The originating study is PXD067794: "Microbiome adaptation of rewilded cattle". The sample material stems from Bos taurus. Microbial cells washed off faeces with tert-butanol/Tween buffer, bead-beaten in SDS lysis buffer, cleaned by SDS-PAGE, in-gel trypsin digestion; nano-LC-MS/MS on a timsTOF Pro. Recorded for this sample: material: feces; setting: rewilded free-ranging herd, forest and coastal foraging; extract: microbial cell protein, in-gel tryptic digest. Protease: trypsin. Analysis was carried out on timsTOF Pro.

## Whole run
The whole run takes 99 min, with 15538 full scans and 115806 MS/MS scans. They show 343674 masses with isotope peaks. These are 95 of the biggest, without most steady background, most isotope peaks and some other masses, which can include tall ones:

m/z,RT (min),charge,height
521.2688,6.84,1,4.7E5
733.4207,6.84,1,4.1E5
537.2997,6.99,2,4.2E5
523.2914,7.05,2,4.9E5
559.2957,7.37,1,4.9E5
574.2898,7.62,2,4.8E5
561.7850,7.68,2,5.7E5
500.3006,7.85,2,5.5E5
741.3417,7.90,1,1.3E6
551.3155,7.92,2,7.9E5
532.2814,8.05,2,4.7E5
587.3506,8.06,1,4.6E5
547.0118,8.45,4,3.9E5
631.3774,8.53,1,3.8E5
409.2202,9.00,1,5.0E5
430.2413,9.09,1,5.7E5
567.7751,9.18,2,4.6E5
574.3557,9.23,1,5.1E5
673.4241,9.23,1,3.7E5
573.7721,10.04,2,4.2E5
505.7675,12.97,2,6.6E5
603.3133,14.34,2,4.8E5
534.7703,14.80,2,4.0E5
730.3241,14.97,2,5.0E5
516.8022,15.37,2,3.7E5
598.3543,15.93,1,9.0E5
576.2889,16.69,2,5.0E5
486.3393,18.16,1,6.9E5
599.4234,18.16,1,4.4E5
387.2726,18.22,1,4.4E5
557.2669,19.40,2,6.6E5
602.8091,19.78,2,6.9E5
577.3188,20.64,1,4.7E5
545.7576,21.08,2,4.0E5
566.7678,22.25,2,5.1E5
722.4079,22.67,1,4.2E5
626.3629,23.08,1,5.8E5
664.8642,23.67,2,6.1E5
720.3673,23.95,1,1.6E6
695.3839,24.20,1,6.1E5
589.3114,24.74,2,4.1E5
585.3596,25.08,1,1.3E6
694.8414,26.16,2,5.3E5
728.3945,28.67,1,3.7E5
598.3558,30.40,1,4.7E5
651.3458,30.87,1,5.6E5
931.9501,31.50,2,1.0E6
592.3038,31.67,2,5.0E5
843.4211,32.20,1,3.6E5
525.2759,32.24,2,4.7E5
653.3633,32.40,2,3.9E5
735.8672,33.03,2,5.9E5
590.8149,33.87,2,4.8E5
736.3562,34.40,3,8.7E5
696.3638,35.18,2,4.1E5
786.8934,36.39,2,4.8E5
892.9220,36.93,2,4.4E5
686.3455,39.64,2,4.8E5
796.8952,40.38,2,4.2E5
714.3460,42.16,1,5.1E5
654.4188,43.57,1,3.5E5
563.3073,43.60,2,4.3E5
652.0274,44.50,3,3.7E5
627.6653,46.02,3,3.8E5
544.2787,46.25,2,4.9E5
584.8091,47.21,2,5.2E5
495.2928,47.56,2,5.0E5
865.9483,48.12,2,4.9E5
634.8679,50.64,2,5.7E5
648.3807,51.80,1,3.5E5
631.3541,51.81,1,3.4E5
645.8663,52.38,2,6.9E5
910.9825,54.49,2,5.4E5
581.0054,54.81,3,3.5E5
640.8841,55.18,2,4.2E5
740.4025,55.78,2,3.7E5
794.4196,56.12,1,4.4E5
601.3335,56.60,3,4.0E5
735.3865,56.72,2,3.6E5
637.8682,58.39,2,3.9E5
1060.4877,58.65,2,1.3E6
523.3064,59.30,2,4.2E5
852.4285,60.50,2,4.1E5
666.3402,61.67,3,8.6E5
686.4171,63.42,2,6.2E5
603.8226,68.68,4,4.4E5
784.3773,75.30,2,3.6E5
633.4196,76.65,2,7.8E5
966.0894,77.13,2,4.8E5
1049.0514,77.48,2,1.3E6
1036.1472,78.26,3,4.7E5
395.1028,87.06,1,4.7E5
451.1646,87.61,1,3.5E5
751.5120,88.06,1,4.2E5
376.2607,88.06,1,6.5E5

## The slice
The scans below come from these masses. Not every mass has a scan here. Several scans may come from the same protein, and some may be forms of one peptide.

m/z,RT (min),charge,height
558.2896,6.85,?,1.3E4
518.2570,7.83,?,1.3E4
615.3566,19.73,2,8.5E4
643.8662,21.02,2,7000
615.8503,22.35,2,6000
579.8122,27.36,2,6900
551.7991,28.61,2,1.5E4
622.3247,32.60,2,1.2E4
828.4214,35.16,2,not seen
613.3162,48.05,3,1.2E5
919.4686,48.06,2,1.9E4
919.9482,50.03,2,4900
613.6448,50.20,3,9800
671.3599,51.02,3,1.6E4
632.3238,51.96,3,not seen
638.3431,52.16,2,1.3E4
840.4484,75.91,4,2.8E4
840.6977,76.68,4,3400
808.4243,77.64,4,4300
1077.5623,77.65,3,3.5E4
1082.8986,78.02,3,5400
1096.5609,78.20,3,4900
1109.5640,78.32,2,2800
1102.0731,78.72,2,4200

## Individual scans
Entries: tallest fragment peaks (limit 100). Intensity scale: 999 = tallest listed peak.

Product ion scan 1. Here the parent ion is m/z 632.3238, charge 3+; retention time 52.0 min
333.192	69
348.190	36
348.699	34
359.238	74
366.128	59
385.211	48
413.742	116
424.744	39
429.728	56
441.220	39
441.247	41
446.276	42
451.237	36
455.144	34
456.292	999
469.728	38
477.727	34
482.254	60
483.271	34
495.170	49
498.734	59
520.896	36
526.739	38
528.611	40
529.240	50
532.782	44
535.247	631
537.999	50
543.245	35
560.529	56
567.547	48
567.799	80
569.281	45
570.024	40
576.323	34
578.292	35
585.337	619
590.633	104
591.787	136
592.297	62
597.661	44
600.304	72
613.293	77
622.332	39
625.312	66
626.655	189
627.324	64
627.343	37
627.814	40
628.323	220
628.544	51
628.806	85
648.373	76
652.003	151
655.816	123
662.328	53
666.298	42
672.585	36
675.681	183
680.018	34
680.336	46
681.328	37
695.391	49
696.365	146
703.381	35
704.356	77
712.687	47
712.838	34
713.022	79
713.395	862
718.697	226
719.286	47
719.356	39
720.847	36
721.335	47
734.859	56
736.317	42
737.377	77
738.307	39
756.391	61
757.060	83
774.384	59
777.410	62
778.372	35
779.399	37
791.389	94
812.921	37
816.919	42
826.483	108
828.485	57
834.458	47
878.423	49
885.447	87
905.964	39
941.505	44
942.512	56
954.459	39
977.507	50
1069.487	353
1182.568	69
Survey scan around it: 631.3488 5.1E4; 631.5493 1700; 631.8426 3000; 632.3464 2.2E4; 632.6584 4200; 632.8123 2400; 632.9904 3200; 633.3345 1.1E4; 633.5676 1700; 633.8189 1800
Sequence: FK[+57.0215]LEESYDLQEPLAR
Reliability: 40%
Other contenders: [+57.0215]-FKLEESYDLQEPLAR (25%)
Ion assignments, taking the likeliest candidate: 456.292: y4, 713.395: y6, 535.247: b8^2+, 585.337: y5, 1069.487: b8, 626.655: precursor-NH3^3+, 696.365: y6-NH3, 591.787: b9^2+, 655.816: b10^2+, 413.742: y7^2+, 826.483: y7, 791.389: b6, 704.356: b5, 359.238: y3, 333.192: b2, 1182.568: b9, 366.128: internal SYD, 495.170: internal ESYD, 695.391: y6-H2O, 941.505: y8, 446.276: b3, 954.459: b7, 526.739: b8-NH3^2+, 348.190: y6-H2O^2+, 477.727: b7^2+

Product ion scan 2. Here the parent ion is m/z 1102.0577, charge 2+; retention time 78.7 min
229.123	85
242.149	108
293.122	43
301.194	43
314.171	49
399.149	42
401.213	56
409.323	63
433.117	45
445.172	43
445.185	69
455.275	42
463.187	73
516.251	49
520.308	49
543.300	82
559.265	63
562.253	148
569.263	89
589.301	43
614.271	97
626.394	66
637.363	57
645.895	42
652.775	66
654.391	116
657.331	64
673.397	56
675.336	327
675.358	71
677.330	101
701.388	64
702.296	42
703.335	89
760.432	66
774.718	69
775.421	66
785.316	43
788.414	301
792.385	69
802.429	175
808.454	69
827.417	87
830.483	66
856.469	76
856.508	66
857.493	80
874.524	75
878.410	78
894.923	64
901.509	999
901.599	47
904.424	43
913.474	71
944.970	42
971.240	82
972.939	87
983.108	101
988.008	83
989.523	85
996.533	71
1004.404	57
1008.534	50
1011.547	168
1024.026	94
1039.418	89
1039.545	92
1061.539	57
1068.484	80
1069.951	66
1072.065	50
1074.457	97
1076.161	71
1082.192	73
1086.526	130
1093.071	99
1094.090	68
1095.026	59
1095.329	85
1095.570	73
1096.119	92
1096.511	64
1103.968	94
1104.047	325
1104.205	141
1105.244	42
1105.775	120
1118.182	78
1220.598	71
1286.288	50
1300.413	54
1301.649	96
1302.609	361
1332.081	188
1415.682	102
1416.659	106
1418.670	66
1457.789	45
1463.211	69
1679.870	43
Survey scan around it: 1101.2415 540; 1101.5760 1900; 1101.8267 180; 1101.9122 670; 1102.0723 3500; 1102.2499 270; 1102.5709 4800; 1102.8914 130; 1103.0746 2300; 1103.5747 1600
Sequence: no peptide assigned

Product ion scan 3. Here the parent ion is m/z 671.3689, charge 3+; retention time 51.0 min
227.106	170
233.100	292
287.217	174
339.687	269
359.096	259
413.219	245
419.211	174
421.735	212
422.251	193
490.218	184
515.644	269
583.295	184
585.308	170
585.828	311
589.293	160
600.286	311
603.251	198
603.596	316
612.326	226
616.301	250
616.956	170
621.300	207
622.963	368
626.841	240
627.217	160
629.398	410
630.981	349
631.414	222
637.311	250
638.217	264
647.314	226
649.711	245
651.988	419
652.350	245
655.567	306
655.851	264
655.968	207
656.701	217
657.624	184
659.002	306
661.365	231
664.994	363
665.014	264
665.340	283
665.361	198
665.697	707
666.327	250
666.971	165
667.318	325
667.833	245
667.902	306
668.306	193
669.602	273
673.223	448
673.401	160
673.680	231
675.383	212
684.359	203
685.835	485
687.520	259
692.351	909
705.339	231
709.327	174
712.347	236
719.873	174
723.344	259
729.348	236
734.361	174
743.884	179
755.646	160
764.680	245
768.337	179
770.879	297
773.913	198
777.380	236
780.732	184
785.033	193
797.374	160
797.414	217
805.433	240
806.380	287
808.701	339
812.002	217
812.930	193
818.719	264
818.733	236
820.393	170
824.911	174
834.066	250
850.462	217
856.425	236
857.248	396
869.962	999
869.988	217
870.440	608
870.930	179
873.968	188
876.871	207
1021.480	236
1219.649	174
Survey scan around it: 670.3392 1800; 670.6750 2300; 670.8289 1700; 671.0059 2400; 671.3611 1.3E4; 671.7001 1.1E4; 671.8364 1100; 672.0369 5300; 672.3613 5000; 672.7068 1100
Sequence: LREWTRPESLDLLEVR
Reliability: 90%
Ion assignments: 869.962: b14^2+, 692.351: b11^2+, 665.697: precursor-NH3^3+, 629.398: y5, 585.828: y10^2+, 413.219: b6-NH3^2+, 805.433: b13^2+, 421.735: b6^2+, 665.361: precursor-H2O^3+, 585.308: b4

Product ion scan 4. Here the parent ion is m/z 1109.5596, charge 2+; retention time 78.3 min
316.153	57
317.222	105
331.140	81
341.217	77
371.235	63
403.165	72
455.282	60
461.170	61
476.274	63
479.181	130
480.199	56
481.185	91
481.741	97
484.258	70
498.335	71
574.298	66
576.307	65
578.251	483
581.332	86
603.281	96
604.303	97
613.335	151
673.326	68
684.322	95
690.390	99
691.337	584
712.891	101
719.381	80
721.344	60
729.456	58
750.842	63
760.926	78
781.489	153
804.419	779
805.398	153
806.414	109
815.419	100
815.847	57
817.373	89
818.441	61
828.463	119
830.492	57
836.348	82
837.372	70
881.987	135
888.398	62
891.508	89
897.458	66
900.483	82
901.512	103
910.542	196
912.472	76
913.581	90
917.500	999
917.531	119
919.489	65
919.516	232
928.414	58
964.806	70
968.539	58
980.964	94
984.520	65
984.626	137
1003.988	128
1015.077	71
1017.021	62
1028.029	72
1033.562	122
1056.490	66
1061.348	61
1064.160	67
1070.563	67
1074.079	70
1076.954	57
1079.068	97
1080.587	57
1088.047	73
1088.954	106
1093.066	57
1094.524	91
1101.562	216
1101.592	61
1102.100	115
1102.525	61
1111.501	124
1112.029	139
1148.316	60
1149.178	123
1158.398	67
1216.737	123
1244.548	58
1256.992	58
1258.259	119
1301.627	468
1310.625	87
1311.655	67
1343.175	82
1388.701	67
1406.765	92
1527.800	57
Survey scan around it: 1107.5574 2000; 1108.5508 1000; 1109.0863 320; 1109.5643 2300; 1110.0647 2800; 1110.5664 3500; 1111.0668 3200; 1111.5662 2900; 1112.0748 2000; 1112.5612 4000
Sequence: DLSM[+31.9898]VILLPDDIQDEATGLK
Reliability: 40%
Ion assignments: 917.500: b8, 804.419: b7, 691.337: b6, 578.251: b5, 1301.627: y12, 479.181: b4, 317.222: y3, 673.326: b6-H2O, 461.170: b4-H2O, 316.153: b3, 1527.800: y14

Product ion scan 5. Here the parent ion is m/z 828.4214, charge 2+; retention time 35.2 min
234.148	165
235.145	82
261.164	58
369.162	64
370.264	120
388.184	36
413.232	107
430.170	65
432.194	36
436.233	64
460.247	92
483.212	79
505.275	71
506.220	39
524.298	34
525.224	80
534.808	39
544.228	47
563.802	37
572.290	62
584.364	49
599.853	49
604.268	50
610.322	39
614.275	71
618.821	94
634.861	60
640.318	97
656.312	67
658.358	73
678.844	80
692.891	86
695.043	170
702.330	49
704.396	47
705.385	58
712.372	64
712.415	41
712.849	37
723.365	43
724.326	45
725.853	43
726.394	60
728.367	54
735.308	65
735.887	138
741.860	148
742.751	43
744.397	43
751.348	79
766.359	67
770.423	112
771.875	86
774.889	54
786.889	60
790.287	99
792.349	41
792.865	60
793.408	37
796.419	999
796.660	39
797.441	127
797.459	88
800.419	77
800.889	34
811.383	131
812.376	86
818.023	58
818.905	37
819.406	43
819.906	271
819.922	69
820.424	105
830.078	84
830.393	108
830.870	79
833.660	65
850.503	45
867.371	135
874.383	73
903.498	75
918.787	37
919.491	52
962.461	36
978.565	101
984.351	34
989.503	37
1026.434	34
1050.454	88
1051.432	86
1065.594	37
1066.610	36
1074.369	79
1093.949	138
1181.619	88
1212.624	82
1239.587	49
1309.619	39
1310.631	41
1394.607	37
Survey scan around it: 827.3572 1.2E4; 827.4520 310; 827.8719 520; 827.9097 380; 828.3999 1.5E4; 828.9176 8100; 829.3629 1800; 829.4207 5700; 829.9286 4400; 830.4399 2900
Sequence: ADLSGM[+15.9949]SGAKDLFISK
Reliability: 99%
Ion assignments: 796.419: precursor-CH4SO^2+, 819.906: precursor-NH3^2+, 234.148: y2, 978.565: y9, 1212.624: y11, 525.224: b11^2+, 678.844: y13^2+, 614.275: b7-CH4SO, 735.308: b8, 726.394: y14-H2O^2+, 705.385: y6-NH3, 704.396: y6-H2O, 850.503: y7, 819.406: precursor-H2O^2+, 1310.631: b13 isotope, 1309.619: b13, 1065.594: y10, 524.298: y10-H2O^2+

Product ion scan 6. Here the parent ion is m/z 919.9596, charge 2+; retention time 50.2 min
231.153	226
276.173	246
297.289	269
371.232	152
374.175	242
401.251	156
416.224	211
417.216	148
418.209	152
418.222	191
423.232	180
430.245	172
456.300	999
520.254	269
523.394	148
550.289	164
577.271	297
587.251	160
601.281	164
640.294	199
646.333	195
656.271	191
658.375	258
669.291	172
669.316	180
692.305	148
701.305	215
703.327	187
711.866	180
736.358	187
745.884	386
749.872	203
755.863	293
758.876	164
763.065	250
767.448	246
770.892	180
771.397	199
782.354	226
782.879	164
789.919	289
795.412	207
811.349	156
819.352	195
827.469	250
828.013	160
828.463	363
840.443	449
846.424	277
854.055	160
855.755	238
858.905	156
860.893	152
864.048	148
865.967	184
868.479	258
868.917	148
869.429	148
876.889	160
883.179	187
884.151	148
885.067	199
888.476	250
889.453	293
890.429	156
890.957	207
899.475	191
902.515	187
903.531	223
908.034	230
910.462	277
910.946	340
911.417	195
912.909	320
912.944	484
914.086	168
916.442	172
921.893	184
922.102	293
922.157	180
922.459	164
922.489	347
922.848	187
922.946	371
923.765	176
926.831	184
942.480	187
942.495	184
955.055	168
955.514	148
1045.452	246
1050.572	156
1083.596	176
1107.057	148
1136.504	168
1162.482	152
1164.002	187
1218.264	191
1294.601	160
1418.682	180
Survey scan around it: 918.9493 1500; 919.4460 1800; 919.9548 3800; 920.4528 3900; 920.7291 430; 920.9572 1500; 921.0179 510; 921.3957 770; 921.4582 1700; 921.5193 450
Sequence: FKLEESYDLQ[+0.9840]EPLAR
Reliability: 50%
Ion assignments: 456.300: y4, 827.469: y7, 276.173: b2, 942.495: y8

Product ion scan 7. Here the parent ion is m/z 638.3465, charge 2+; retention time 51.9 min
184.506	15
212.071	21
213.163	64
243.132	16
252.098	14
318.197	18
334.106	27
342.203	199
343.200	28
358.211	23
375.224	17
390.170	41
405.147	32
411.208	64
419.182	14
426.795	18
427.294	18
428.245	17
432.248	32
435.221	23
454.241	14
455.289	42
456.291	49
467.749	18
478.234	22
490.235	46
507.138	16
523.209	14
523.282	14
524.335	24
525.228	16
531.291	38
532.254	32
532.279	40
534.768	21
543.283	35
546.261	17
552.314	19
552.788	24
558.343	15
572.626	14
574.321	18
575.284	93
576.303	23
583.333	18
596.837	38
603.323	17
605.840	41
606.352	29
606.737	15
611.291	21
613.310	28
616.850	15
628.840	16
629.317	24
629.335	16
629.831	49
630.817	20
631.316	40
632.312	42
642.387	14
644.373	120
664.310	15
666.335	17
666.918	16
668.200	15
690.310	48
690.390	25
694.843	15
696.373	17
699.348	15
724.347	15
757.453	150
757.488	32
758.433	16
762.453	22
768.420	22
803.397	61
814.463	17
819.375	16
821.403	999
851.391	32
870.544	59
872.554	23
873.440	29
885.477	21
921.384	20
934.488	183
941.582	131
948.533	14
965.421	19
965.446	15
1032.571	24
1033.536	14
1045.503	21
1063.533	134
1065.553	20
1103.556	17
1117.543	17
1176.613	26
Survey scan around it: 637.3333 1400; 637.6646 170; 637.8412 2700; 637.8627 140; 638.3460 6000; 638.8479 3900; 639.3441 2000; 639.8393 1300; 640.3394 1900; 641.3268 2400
Sequence: VLELPYEGKDL
Reliability: 99%
Ion assignments: 821.403: y7, 342.203: b3, 934.488: y8, 1063.533: y9, 575.284: internal PYEGK, 213.163: b2, 411.208: y7^2+, 803.397: y7-H2O, 629.831: precursor-NH3^2+, 690.310: internal PYEGKD, 455.289: b4, 390.170: internal PYE, 532.279: y9^2+, 543.283: y5-H2O, 432.248: y4, 1176.613: y10, 478.234: internal YEGK, 1045.503: y9-H2O, 427.294: a4, 467.749: y8^2+, 375.224: y3, 629.335: precursor-H2O^2+, 243.132: internal LE, 724.347: y6

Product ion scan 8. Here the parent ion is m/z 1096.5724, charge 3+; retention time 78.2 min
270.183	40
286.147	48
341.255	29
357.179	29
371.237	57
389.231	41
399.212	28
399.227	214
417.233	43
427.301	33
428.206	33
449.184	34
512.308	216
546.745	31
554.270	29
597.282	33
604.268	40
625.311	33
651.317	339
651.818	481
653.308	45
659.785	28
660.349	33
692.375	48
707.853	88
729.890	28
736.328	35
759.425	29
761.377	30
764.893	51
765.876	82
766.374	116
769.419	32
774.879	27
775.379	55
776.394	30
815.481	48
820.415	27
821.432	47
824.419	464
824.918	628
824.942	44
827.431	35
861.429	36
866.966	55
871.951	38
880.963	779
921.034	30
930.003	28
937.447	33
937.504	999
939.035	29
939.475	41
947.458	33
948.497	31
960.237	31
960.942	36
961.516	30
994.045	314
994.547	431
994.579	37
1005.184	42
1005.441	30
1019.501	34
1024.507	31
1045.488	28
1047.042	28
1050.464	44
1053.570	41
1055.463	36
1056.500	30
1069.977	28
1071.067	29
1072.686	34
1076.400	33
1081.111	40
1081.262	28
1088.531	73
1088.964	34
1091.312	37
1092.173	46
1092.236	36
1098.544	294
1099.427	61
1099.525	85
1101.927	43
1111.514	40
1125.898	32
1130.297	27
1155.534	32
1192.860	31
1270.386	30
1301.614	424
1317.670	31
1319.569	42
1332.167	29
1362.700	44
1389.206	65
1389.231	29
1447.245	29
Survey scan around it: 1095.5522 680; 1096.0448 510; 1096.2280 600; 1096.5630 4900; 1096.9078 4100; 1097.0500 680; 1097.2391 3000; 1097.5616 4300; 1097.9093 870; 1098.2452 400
Sequence: [+57.0215]-VLELPYEGKDLSM[+15.9949]VILLPDDIQDEATGLK
Reliability: 35%
Ion assignments: 937.504: b16^2+, 880.963: b15^2+, 824.918: b14^2+ isotope, 651.818: y12^2+ isotope, 824.419: b14^2+, 994.547: b17^2+ isotope, 1301.614: y12, 651.317: y12^2+, 994.045: b17^2+, 512.308: b4, 399.227: b3, 766.374: b13-NH3^2+, 707.853: y13^2+, 765.876: b13-H2O^2+, 270.183: b2, 871.951: b15-H2O^2+, 861.429: y8, 357.179: internal DIQ, 774.879: b13^2+

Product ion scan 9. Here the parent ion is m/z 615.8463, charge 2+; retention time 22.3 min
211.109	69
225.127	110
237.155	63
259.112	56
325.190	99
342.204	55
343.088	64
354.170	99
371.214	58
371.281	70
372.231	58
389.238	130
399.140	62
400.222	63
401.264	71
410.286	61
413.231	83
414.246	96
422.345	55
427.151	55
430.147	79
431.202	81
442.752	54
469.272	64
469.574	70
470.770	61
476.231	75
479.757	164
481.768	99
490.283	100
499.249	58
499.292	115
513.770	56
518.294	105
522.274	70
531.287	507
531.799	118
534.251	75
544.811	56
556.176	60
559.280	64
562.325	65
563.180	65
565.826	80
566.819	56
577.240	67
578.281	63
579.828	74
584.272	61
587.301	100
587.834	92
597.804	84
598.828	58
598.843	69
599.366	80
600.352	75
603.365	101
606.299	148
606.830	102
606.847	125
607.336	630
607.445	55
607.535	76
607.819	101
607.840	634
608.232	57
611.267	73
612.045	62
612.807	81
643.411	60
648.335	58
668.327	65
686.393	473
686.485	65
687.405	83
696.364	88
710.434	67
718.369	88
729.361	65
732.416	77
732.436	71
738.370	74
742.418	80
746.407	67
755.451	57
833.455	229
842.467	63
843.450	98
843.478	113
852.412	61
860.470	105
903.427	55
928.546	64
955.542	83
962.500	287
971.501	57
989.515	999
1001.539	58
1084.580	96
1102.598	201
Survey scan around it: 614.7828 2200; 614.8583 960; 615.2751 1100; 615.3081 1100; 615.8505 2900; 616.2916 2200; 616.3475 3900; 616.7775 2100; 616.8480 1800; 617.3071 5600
Sequence: KIEQQ[+0.9840]LTLEK
Reliability: 85%
Ion assignments: 989.515: y8, 607.336: precursor-NH3^2+, 1102.598: y9, 389.238: y3, 606.847: precursor-H2O^2+, 499.292: b4, 860.470: y7, 603.365: y5, 490.283: y4, 843.450: y7-NH3, 1084.580: b9, 955.542: b8, 732.416: y6, 469.272: b8-H2O^2+, 842.467: b7, 371.214: b6^2+, 971.501: y8-H2O

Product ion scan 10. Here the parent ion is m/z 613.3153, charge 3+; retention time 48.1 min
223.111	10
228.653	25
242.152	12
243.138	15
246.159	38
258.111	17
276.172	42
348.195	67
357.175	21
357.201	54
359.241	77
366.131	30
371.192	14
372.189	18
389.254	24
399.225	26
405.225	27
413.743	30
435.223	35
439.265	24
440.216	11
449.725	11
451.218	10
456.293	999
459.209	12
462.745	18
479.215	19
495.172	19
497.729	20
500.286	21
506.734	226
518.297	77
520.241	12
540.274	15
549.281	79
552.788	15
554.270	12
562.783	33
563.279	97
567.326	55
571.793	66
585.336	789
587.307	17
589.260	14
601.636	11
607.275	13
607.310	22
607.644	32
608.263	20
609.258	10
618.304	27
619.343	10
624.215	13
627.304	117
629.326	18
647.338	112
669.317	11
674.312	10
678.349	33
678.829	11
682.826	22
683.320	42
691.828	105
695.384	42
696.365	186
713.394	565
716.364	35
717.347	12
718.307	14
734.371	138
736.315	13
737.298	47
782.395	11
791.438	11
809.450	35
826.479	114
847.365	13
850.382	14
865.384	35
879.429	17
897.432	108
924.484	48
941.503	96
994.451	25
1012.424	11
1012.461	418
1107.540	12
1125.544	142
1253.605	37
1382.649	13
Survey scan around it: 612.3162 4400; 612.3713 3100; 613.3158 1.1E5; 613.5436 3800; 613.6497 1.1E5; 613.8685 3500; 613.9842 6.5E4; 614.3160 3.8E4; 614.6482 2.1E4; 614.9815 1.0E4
Sequence: FKLEESYDLQEPLAR
Reliability: 99%
Ion assignments: 456.293: y4, 585.336: y5, 713.394: y6, 1012.461: b8, 506.734: b8^2+, 696.365: y6-NH3, 1125.544: b9, 734.371: b6, 627.304: b10^2+, 826.479: y7, 647.338: b5, 897.432: b7, 691.828: b11^2+, 563.279: b9^2+, 941.503: y8, 518.297: b4, 359.241: y3, 348.195: y6-H2O^2+, 567.326: y5-H2O, 357.201: y6^2+, 924.484: y8-NH3, 276.172: b2, 683.320: b11-NH3^2+, 695.384: y6-H2O, 246.159: y2, 1253.605: b10, 716.364: b6-H2O, 809.450: y7-NH3, 607.644: precursor-NH3^3+, 366.131: internal SYD, 413.743: y7^2+, 618.304: b10-H2O^2+, 994.451: b8-H2O, 228.653: y4^2+, 439.265: y4-NH3, 389.254: b3, 607.310: precursor-H2O^3+, 682.826: b11-H2O^2+, 500.286: b4-H2O, 357.175: internal DLQ, 497.729: b8-H2O^2+, 495.172: internal ESYD, 479.215: internal SYDL, 629.326: b5-H2O, 462.745: y8-NH3^2+, 879.429: b7-H2O, 552.788: y9^2+, 371.192: internal LQE, 1382.649: b11, 1107.540: b9-H2O, 459.209: internal LEES, 242.152: internal LQ, 717.347: b6-NH3, 520.241: internal YDLQ, 554.270: b9-H2O^2+, 440.216: b7-H2O^2+, 619.343: a5

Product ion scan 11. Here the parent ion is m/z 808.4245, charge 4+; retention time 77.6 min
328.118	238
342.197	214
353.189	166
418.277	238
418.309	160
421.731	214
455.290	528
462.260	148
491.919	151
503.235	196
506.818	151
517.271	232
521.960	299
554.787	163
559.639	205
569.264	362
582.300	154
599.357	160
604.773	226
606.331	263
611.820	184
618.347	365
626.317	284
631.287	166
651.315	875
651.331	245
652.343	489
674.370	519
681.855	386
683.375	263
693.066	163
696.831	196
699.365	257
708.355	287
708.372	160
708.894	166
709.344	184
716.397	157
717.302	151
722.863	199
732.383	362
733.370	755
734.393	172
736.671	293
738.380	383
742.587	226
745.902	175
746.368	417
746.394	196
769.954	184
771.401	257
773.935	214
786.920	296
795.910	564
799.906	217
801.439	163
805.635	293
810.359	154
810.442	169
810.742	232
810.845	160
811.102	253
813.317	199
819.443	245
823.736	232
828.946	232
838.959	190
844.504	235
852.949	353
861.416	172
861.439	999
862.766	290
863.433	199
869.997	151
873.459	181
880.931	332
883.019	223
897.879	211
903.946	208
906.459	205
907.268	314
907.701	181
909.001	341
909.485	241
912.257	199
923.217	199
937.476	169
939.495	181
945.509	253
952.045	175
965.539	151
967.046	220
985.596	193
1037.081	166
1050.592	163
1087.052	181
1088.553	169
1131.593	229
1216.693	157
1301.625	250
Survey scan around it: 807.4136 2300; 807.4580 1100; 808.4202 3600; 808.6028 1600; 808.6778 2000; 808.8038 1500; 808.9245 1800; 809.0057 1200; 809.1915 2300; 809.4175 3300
Sequence: VLELPYEGKDLSM[+15.9949]VILLPDDIQDEATGLK
Reliability: 90%
Ion assignments: 861.439: y8, 651.315: y12^2+, 733.370: y7, 795.910: b14^2+, 455.290: b4, 746.368: b13^2+, 618.347: y6, 909.001: b16^2+, 1301.625: y12, 342.197: b3, 965.539: b17^2+

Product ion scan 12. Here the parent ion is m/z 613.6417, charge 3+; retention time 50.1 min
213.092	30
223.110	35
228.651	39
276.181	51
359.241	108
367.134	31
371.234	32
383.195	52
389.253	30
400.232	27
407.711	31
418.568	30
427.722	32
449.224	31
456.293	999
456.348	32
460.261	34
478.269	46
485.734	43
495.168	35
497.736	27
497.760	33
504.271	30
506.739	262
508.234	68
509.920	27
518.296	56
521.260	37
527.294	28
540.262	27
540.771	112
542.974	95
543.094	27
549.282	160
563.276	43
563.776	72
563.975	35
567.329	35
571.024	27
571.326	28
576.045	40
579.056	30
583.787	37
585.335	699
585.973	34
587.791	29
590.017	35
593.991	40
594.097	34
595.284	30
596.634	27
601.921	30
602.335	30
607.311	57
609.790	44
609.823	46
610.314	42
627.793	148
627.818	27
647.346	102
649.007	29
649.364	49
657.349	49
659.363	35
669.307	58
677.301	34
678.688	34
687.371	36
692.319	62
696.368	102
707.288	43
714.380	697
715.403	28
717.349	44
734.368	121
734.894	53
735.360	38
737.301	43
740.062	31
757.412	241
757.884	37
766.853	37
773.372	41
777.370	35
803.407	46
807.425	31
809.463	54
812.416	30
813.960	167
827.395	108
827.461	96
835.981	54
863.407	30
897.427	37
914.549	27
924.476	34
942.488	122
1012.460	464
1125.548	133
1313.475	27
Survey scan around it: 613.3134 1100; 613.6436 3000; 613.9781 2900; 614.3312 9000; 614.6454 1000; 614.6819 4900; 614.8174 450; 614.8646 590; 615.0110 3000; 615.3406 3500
Relative to scan 10, the neutral mass is about 0.98 Da heavier. Shared peaks include scan 10's b8, b8^2+, b9, b9^2+, y3, y4, y4^2+ and y5. Moved by the same mass, divided by the ion's charge: scan 10's b10^2+ to 627.793, b11^2+ to 692.319, y6 to 714.380, y7 to 827.461, y8 to 942.488.
Sequence: FKLEESYDLQ[+0.9840]EPLAR
Reliability: 99%
Ion assignments: 456.293: y4, 585.335: y5, 714.380: y6, 1012.460: b8, 506.739: b8^2+, 627.793: b10^2+, 1125.548: b9, 942.488: y8, 734.368: b6, 359.241: y3, 696.368: y6-H2O, 647.346: b5, 827.461: y7, 692.319: b11^2+, 518.296: b4, 809.463: y7-H2O, 717.349: b6-NH3, 563.276: b9^2+, 773.372: y13-H2O^2+, 228.651: y4^2+, 897.427: b7, 567.329: y5-H2O, 495.168: internal ESYD, 924.476: y8-H2O, 449.224: b7^2+, 389.253: b3, 587.791: y10-H2O^2+, 497.736: b8-H2O^2+

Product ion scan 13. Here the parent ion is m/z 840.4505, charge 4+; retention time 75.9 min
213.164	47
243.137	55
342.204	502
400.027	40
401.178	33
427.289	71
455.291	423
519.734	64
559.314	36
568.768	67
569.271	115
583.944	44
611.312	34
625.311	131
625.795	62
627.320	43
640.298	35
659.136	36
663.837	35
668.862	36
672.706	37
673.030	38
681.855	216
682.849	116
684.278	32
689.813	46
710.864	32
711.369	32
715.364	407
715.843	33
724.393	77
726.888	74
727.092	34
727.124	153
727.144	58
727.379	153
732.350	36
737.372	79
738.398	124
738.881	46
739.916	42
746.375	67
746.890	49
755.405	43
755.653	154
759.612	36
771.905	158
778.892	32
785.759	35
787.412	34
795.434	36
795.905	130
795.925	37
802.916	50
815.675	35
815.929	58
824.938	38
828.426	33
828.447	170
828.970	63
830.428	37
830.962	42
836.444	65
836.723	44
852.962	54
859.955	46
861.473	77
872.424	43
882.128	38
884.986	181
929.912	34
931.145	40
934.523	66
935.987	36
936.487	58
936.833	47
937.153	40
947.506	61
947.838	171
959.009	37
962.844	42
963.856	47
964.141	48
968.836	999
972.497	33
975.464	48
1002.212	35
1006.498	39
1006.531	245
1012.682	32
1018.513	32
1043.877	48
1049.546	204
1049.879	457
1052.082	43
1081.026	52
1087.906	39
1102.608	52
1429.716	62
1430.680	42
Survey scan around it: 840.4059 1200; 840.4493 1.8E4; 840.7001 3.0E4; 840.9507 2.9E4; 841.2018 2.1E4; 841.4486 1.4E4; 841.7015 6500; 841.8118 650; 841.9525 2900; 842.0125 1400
Compared with scan 11, the neutral mass is about 128.10 Da heavier. Shared peaks include that scan's b3, b4, b13^2+ and b14^2+. Shifted by that mass, divided by the ion's charge: scan 11's y7 to 861.473 (y8 here), y12 to 1429.716 (y13 here), y12^2+ to 715.364 (y13^2+ here).
Sequence: VLELPYEGKDLSM[+15.9949]VILLPDDIQDEATGLKK
Reliability: 90%
Ion assignments: 968.836: y26^3+, 342.204: b3, 1049.879: y28^3+ isotope, 455.291: b4, 715.364: y13^2+, 1006.531: y27^3+, 1049.546: y28^3+, 884.986: y16^2+, 828.447: y15^2+, 771.905: y14^2+, 795.905: b14^2+, 737.372: b13-H2O^2+, 861.473: y8, 427.289: a4, 746.375: b13^2+, 934.523: y17^2+, 1429.716: y13, 936.487: y25^3+, 1102.608: y10, 882.128: y24^3+, 787.412: y28^4+, 972.497: y9-NH3

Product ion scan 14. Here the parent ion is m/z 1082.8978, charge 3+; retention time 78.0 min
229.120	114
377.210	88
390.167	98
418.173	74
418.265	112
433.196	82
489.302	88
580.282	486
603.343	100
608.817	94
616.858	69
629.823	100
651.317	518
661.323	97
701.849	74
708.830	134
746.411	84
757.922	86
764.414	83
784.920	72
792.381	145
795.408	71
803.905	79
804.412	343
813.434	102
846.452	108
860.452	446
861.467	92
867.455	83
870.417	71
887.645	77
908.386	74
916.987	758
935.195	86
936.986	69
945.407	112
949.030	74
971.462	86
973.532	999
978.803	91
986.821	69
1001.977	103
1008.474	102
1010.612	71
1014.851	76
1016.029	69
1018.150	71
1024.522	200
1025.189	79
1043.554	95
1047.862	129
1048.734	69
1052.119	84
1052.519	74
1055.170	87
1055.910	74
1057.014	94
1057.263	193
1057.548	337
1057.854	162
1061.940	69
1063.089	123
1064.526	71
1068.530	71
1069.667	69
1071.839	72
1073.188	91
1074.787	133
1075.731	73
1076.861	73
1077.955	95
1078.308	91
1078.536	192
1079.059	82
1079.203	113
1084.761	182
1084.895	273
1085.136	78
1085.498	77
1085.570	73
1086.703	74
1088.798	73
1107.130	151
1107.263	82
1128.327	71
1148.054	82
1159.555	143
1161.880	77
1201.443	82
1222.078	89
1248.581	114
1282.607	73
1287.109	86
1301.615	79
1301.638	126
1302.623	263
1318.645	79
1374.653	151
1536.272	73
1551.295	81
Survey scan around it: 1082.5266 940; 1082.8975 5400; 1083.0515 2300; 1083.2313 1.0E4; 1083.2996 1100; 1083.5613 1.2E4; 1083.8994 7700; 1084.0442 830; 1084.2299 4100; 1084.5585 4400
Sequence: not identified

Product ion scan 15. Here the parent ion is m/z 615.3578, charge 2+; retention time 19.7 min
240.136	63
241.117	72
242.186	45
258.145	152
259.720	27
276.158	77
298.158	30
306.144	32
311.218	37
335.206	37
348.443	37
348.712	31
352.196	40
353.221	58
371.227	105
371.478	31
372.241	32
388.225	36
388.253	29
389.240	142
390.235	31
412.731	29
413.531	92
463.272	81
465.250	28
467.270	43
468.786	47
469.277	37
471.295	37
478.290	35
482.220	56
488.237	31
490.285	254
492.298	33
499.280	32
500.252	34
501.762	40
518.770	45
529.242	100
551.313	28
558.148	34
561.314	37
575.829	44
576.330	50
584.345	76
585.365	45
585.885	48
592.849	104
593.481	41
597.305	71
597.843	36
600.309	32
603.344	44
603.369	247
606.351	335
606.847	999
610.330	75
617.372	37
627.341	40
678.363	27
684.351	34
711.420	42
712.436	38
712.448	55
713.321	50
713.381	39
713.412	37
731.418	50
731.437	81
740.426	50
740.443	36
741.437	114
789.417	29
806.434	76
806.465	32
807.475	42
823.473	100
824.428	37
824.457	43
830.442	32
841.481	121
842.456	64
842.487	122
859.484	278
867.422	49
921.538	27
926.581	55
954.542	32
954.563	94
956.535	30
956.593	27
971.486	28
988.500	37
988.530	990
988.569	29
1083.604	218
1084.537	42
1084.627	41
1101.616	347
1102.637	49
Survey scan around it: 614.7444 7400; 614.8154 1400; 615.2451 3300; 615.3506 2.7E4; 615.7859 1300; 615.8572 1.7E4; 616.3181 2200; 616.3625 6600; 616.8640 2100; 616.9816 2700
Relative to scan 9, the neutral mass is about 0.98 Da lighter. Shared peaks include that scan's b4, y3, y4 and y5. Shifted by that mass: that scan's b7 to 841.481, b8 to 954.563, b9 to 1083.604, y6 to 731.437, y7 to 859.484.
Sequence: KIEQQLTLEK
Reliability: 99%
Ion assignments: 606.847: precursor-NH3^2+, 988.530: y8, 1101.616: y9, 606.351: precursor-H2O^2+, 859.484: y7, 490.285: y4, 603.369: y5, 1083.604: b9, 258.145: y2-H2O, 389.240: y3, 842.487: b7 isotope, 841.481: b7, 371.227: b3, 823.473: b7-H2O, 954.563: b8, 731.437: y6, 276.158: y2, 610.330: b5-NH3, 842.456: y7-NH3, 353.221: b3-H2O, 740.426: b6, 468.786: b8-H2O^2+, 242.186: b2, 585.365: y5-H2O, 824.457: b7-NH3, 627.341: b5, 712.436: a6, 469.277: b8-NH3^2+, 471.295: a4, 713.412: y6-H2O, 499.280: b4, 412.731: b7-NH3^2+, 551.313: y9^2+, 971.486: y8-NH3

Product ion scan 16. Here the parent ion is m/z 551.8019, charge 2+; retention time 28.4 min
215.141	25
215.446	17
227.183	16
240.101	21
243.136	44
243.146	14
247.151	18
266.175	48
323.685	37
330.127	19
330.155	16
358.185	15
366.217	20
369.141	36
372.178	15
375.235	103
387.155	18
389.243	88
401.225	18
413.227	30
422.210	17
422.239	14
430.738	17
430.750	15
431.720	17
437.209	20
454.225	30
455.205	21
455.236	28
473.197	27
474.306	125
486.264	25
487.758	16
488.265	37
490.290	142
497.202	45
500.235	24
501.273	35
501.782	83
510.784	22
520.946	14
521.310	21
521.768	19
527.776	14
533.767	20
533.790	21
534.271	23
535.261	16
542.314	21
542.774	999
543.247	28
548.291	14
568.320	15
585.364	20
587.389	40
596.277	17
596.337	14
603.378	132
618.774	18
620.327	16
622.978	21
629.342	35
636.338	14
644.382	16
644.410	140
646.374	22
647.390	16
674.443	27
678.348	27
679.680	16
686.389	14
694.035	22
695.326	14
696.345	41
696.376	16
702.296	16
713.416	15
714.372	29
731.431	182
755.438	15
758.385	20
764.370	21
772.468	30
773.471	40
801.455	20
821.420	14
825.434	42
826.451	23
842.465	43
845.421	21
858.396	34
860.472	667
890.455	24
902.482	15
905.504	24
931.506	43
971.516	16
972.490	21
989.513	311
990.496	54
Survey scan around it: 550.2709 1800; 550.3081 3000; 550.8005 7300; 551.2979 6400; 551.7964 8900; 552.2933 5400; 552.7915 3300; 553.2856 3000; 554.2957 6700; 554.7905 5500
Against scan 9, this peptide measures about 128.09 Da lighter. Recurring here: that scan's y3, y4, y5, y7 and y8. Shifted by that mass: scan 9's b7 to 714.372 (b6 here).
Sequence: IEQ[+0.9840]QLTLEK
Reliability: 99%
Ion assignments: 860.472: y7, 989.513: y8, 731.431: y6, 490.290: y4, 603.378: y5, 389.243: y3, 243.136: b2, 842.465: y7-H2O, 696.345: b6-H2O, 369.141: internal EQ[+0.9840]Q-H2O, 714.372: b6, 215.141: a2, 486.264: y8-H2O^2+, 500.235: b4, 972.490: y8-NH3, 585.364: y5-H2O, 366.217: y6^2+, 387.155: internal EQ[+0.9840]Q, 430.738: y7^2+, 971.516: y8-H2O, 372.178: b3, 713.416: y6-H2O

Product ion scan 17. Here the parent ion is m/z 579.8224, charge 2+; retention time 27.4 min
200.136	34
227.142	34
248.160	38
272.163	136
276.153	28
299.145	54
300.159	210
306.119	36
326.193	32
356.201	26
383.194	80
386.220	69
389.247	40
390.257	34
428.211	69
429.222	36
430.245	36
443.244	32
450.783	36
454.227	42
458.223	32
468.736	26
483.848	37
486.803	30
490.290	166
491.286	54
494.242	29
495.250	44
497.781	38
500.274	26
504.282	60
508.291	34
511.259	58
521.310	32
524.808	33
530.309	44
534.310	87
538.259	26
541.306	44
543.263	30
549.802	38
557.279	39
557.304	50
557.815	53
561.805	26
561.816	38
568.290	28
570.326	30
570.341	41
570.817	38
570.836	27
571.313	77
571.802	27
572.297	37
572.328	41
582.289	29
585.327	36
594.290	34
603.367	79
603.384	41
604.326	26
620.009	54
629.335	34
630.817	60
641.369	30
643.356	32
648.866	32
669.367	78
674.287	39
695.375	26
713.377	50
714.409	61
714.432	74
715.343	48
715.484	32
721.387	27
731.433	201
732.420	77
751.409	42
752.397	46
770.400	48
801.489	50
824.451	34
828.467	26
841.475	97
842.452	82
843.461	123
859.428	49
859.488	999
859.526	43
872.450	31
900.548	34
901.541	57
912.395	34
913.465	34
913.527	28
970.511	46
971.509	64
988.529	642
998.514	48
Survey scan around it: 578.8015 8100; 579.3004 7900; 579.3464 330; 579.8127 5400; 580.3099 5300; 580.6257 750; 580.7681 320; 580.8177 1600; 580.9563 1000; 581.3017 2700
Relative to scan 16, the neutral mass is about 56.04 Da heavier. The peaks in common include that scan's y3, y4, y5 and y6. Moved by the same mass: scan 16's b3 to 428.211, b6 to 770.400.
Sequence: [+57.0215]-IEQQLTLEK
Reliability: 60%
Ion assignments: 859.488: y7, 988.529: y8, 300.159: b2, 731.433: y6, 490.290: y4, 272.163: a2, 841.475: y7-H2O, 842.452: y7-NH3, 603.367: y5, 669.367: b5, 571.313: precursor-NH3^2+, 428.211: b3, 971.509: y8-NH3, 714.409: y6-NH3, 770.400: b6, 752.397: b6-H2O, 970.511: y8-H2O, 389.247: y3, 570.817: precursor-H2O^2+, 430.245: y7^2+, 276.153: y2, 538.259: b4-H2O

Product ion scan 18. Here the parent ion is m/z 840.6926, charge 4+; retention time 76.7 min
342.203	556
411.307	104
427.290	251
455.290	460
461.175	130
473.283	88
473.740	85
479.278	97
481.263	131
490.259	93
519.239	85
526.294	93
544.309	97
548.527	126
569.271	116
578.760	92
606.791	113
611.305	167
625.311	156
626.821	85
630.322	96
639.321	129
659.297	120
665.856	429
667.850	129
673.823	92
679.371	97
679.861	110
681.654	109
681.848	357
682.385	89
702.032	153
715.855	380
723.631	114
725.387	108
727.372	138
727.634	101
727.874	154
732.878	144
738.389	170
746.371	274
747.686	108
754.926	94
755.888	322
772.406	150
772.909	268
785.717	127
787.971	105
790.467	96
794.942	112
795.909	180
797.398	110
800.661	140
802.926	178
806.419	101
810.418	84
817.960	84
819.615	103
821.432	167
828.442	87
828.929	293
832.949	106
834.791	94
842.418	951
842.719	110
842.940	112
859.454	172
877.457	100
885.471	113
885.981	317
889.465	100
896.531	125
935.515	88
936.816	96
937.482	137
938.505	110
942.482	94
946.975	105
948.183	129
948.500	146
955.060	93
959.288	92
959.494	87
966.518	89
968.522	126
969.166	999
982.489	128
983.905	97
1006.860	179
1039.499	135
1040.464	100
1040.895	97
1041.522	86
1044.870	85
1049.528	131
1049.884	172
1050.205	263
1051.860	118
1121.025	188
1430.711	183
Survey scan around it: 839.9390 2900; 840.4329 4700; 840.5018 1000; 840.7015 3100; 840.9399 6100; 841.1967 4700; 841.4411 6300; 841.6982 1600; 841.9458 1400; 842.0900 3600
Against scan 13, this peptide measures about 0.97 Da heavier. Shared peaks include that scan's b3, b4, b13^2+ and b14^2+. Shifted by that mass, divided by the ion's charge: that scan's y13 to 1430.711, y13^2+ to 715.855, y14^2+ to 772.406, y15^2+ to 828.929, y16^2+ to 885.471.
Sequence: VLELPYEGKDLSM[+15.9949]VILLPDDIQ[+0.9840]DEATGLKK
Reliability: 55%
Ion assignments: 969.166: y26^3+, 342.203: b3, 455.290: b4, 715.855: y13^2+, 828.929: y15^2+, 746.371: b13^2+, 772.909: y14^2+ isotope, 427.290: a4, 1430.711: y13, 795.909: b14^2+, 1006.860: y27^3+, 1049.884: y28^3+, 772.406: y14^2+, 885.471: y16^2+, 936.816: y25^3+, 473.283: internal M[+15.9949]VIL

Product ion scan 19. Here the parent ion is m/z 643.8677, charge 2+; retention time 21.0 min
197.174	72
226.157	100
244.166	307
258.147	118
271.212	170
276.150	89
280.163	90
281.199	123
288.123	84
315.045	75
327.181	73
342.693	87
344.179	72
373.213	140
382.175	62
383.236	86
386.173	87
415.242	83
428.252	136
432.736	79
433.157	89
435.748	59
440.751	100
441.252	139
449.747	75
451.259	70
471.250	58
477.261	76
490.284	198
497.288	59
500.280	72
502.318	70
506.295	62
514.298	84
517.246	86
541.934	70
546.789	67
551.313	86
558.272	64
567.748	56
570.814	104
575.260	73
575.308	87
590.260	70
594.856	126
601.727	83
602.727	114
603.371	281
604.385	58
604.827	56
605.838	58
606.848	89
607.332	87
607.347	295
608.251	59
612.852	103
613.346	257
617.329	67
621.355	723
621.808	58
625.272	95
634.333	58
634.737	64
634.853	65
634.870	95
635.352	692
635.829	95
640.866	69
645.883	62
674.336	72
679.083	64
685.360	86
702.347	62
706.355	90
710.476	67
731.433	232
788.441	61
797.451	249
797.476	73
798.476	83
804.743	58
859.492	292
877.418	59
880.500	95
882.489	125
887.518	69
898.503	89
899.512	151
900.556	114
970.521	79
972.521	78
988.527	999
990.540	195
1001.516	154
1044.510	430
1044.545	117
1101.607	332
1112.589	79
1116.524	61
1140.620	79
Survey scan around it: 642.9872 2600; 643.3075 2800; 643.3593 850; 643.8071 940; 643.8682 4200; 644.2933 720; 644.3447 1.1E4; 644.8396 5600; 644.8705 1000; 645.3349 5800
Compared with scan 15, the neutral mass is about 57.02 Da heavier. The peaks in common include scan 15's y2, y4, y5, y6, y7, y8, y9 and y9^2+. Shifted by that mass: that scan's b3 to 428.252, b6 to 797.451, b7 to 898.503, b9 to 1140.620.
Sequence: [+57.0215]-KIEQQLTLEK
Reliability: 70%
Other contenders: K[+57.0215]IEQQLTLEK (20%)
Ion assignments, taking the likeliest candidate: 988.527: y8, 635.352: precursor-NH3^2+, 1101.607: y9, 859.492: y7, 603.371: y5, 797.451: b6, 731.433: y6, 490.284: y4, 271.212: a2, 428.252: b3, 281.199: b2-H2O, 258.147: y2-H2O, 570.814: b9^2+, 440.751: b7-H2O^2+, 634.870: precursor-H2O^2+, 880.500: b7-H2O, 276.150: y2, 898.503: b7, 342.693: b5^2+, 551.313: y9^2+, 970.521: y8-H2O, 1140.620: b9, 449.747: b7^2+, 344.179: internal TLE, 506.295: b8^2+, 497.288: b8-H2O^2+

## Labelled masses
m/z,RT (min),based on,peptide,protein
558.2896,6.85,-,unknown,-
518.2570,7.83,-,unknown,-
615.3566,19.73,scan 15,KIEQQLTLEK,SERPINB1
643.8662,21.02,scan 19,[+57.0215]-KIEQQLTLEK (site uncertain),SERPINB1
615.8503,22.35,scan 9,KIEQQ[+0.9840]LTLEK,SERPINB1
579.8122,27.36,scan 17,[+57.0215]-IEQQLTLEK (uncertain),"SERPINB1, if the peptide is right"
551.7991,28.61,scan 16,IEQ[+0.9840]QLTLEK,SERPINB1
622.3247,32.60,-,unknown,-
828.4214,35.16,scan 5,ADLSGM[+15.9949]SGAKDLFISK,SERPINB1
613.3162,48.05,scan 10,FKLEESYDLQEPLAR,SERPINB1
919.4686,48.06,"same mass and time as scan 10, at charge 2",FKLEESYDLQEPLAR,SERPINB1
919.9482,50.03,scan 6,FKLEESYDLQ[+0.9840]EPLAR (only a guess),"SERPINB1, if the peptide is right"
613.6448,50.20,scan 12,FKLEESYDLQ[+0.9840]EPLAR,SERPINB1
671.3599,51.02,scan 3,LREWTRPESLDLLEVR,SERPINB1
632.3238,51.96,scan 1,FK[+57.0215]LEESYDLQEPLAR (only a guess),"SERPINB1, if the peptide is right"
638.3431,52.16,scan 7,VLELPYEGKDL,SERPINB1
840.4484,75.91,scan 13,VLELPYEGKDLSM[+15.9949]VILLPDDIQDEATGLKK,SERPINB1
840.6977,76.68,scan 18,VLELPYEGKDLSM[+15.9949]VILLPDDIQ[+0.9840]DEATGLKK (uncertain),"SERPINB1, if the peptide is right"
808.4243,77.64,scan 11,VLELPYEGKDLSM[+15.9949]VILLPDDIQDEATGLK,SERPINB1
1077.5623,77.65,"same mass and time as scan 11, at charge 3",VLELPYEGKDLSM[+15.9949]VILLPDDIQDEATGLK,SERPINB1
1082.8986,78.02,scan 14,unknown,-
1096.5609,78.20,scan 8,[+57.0215]-VLELPYEGKDLSM[+15.9949]VILLPDDIQDEATGLK (only a guess),"SERPINB1, if the peptide is right"
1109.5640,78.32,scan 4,DLSM[+31.9898]VILLPDDIQDEATGLK (only a guess),"SERPINB1, if the peptide is right"
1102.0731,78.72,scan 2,unknown,-

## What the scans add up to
- Scans 3, 5, 7, 9, 10, 11, 12, 13, 15, 16 and 19: 8 peptides of Leukocyte elastase inhibitor (SERPINB1, Q1JPB0). These scans cover residues 215-269, 275-289 and 300-315 of its 377 residues. Scans 1, 4, 6, 8, 17 and 18 may belong here too.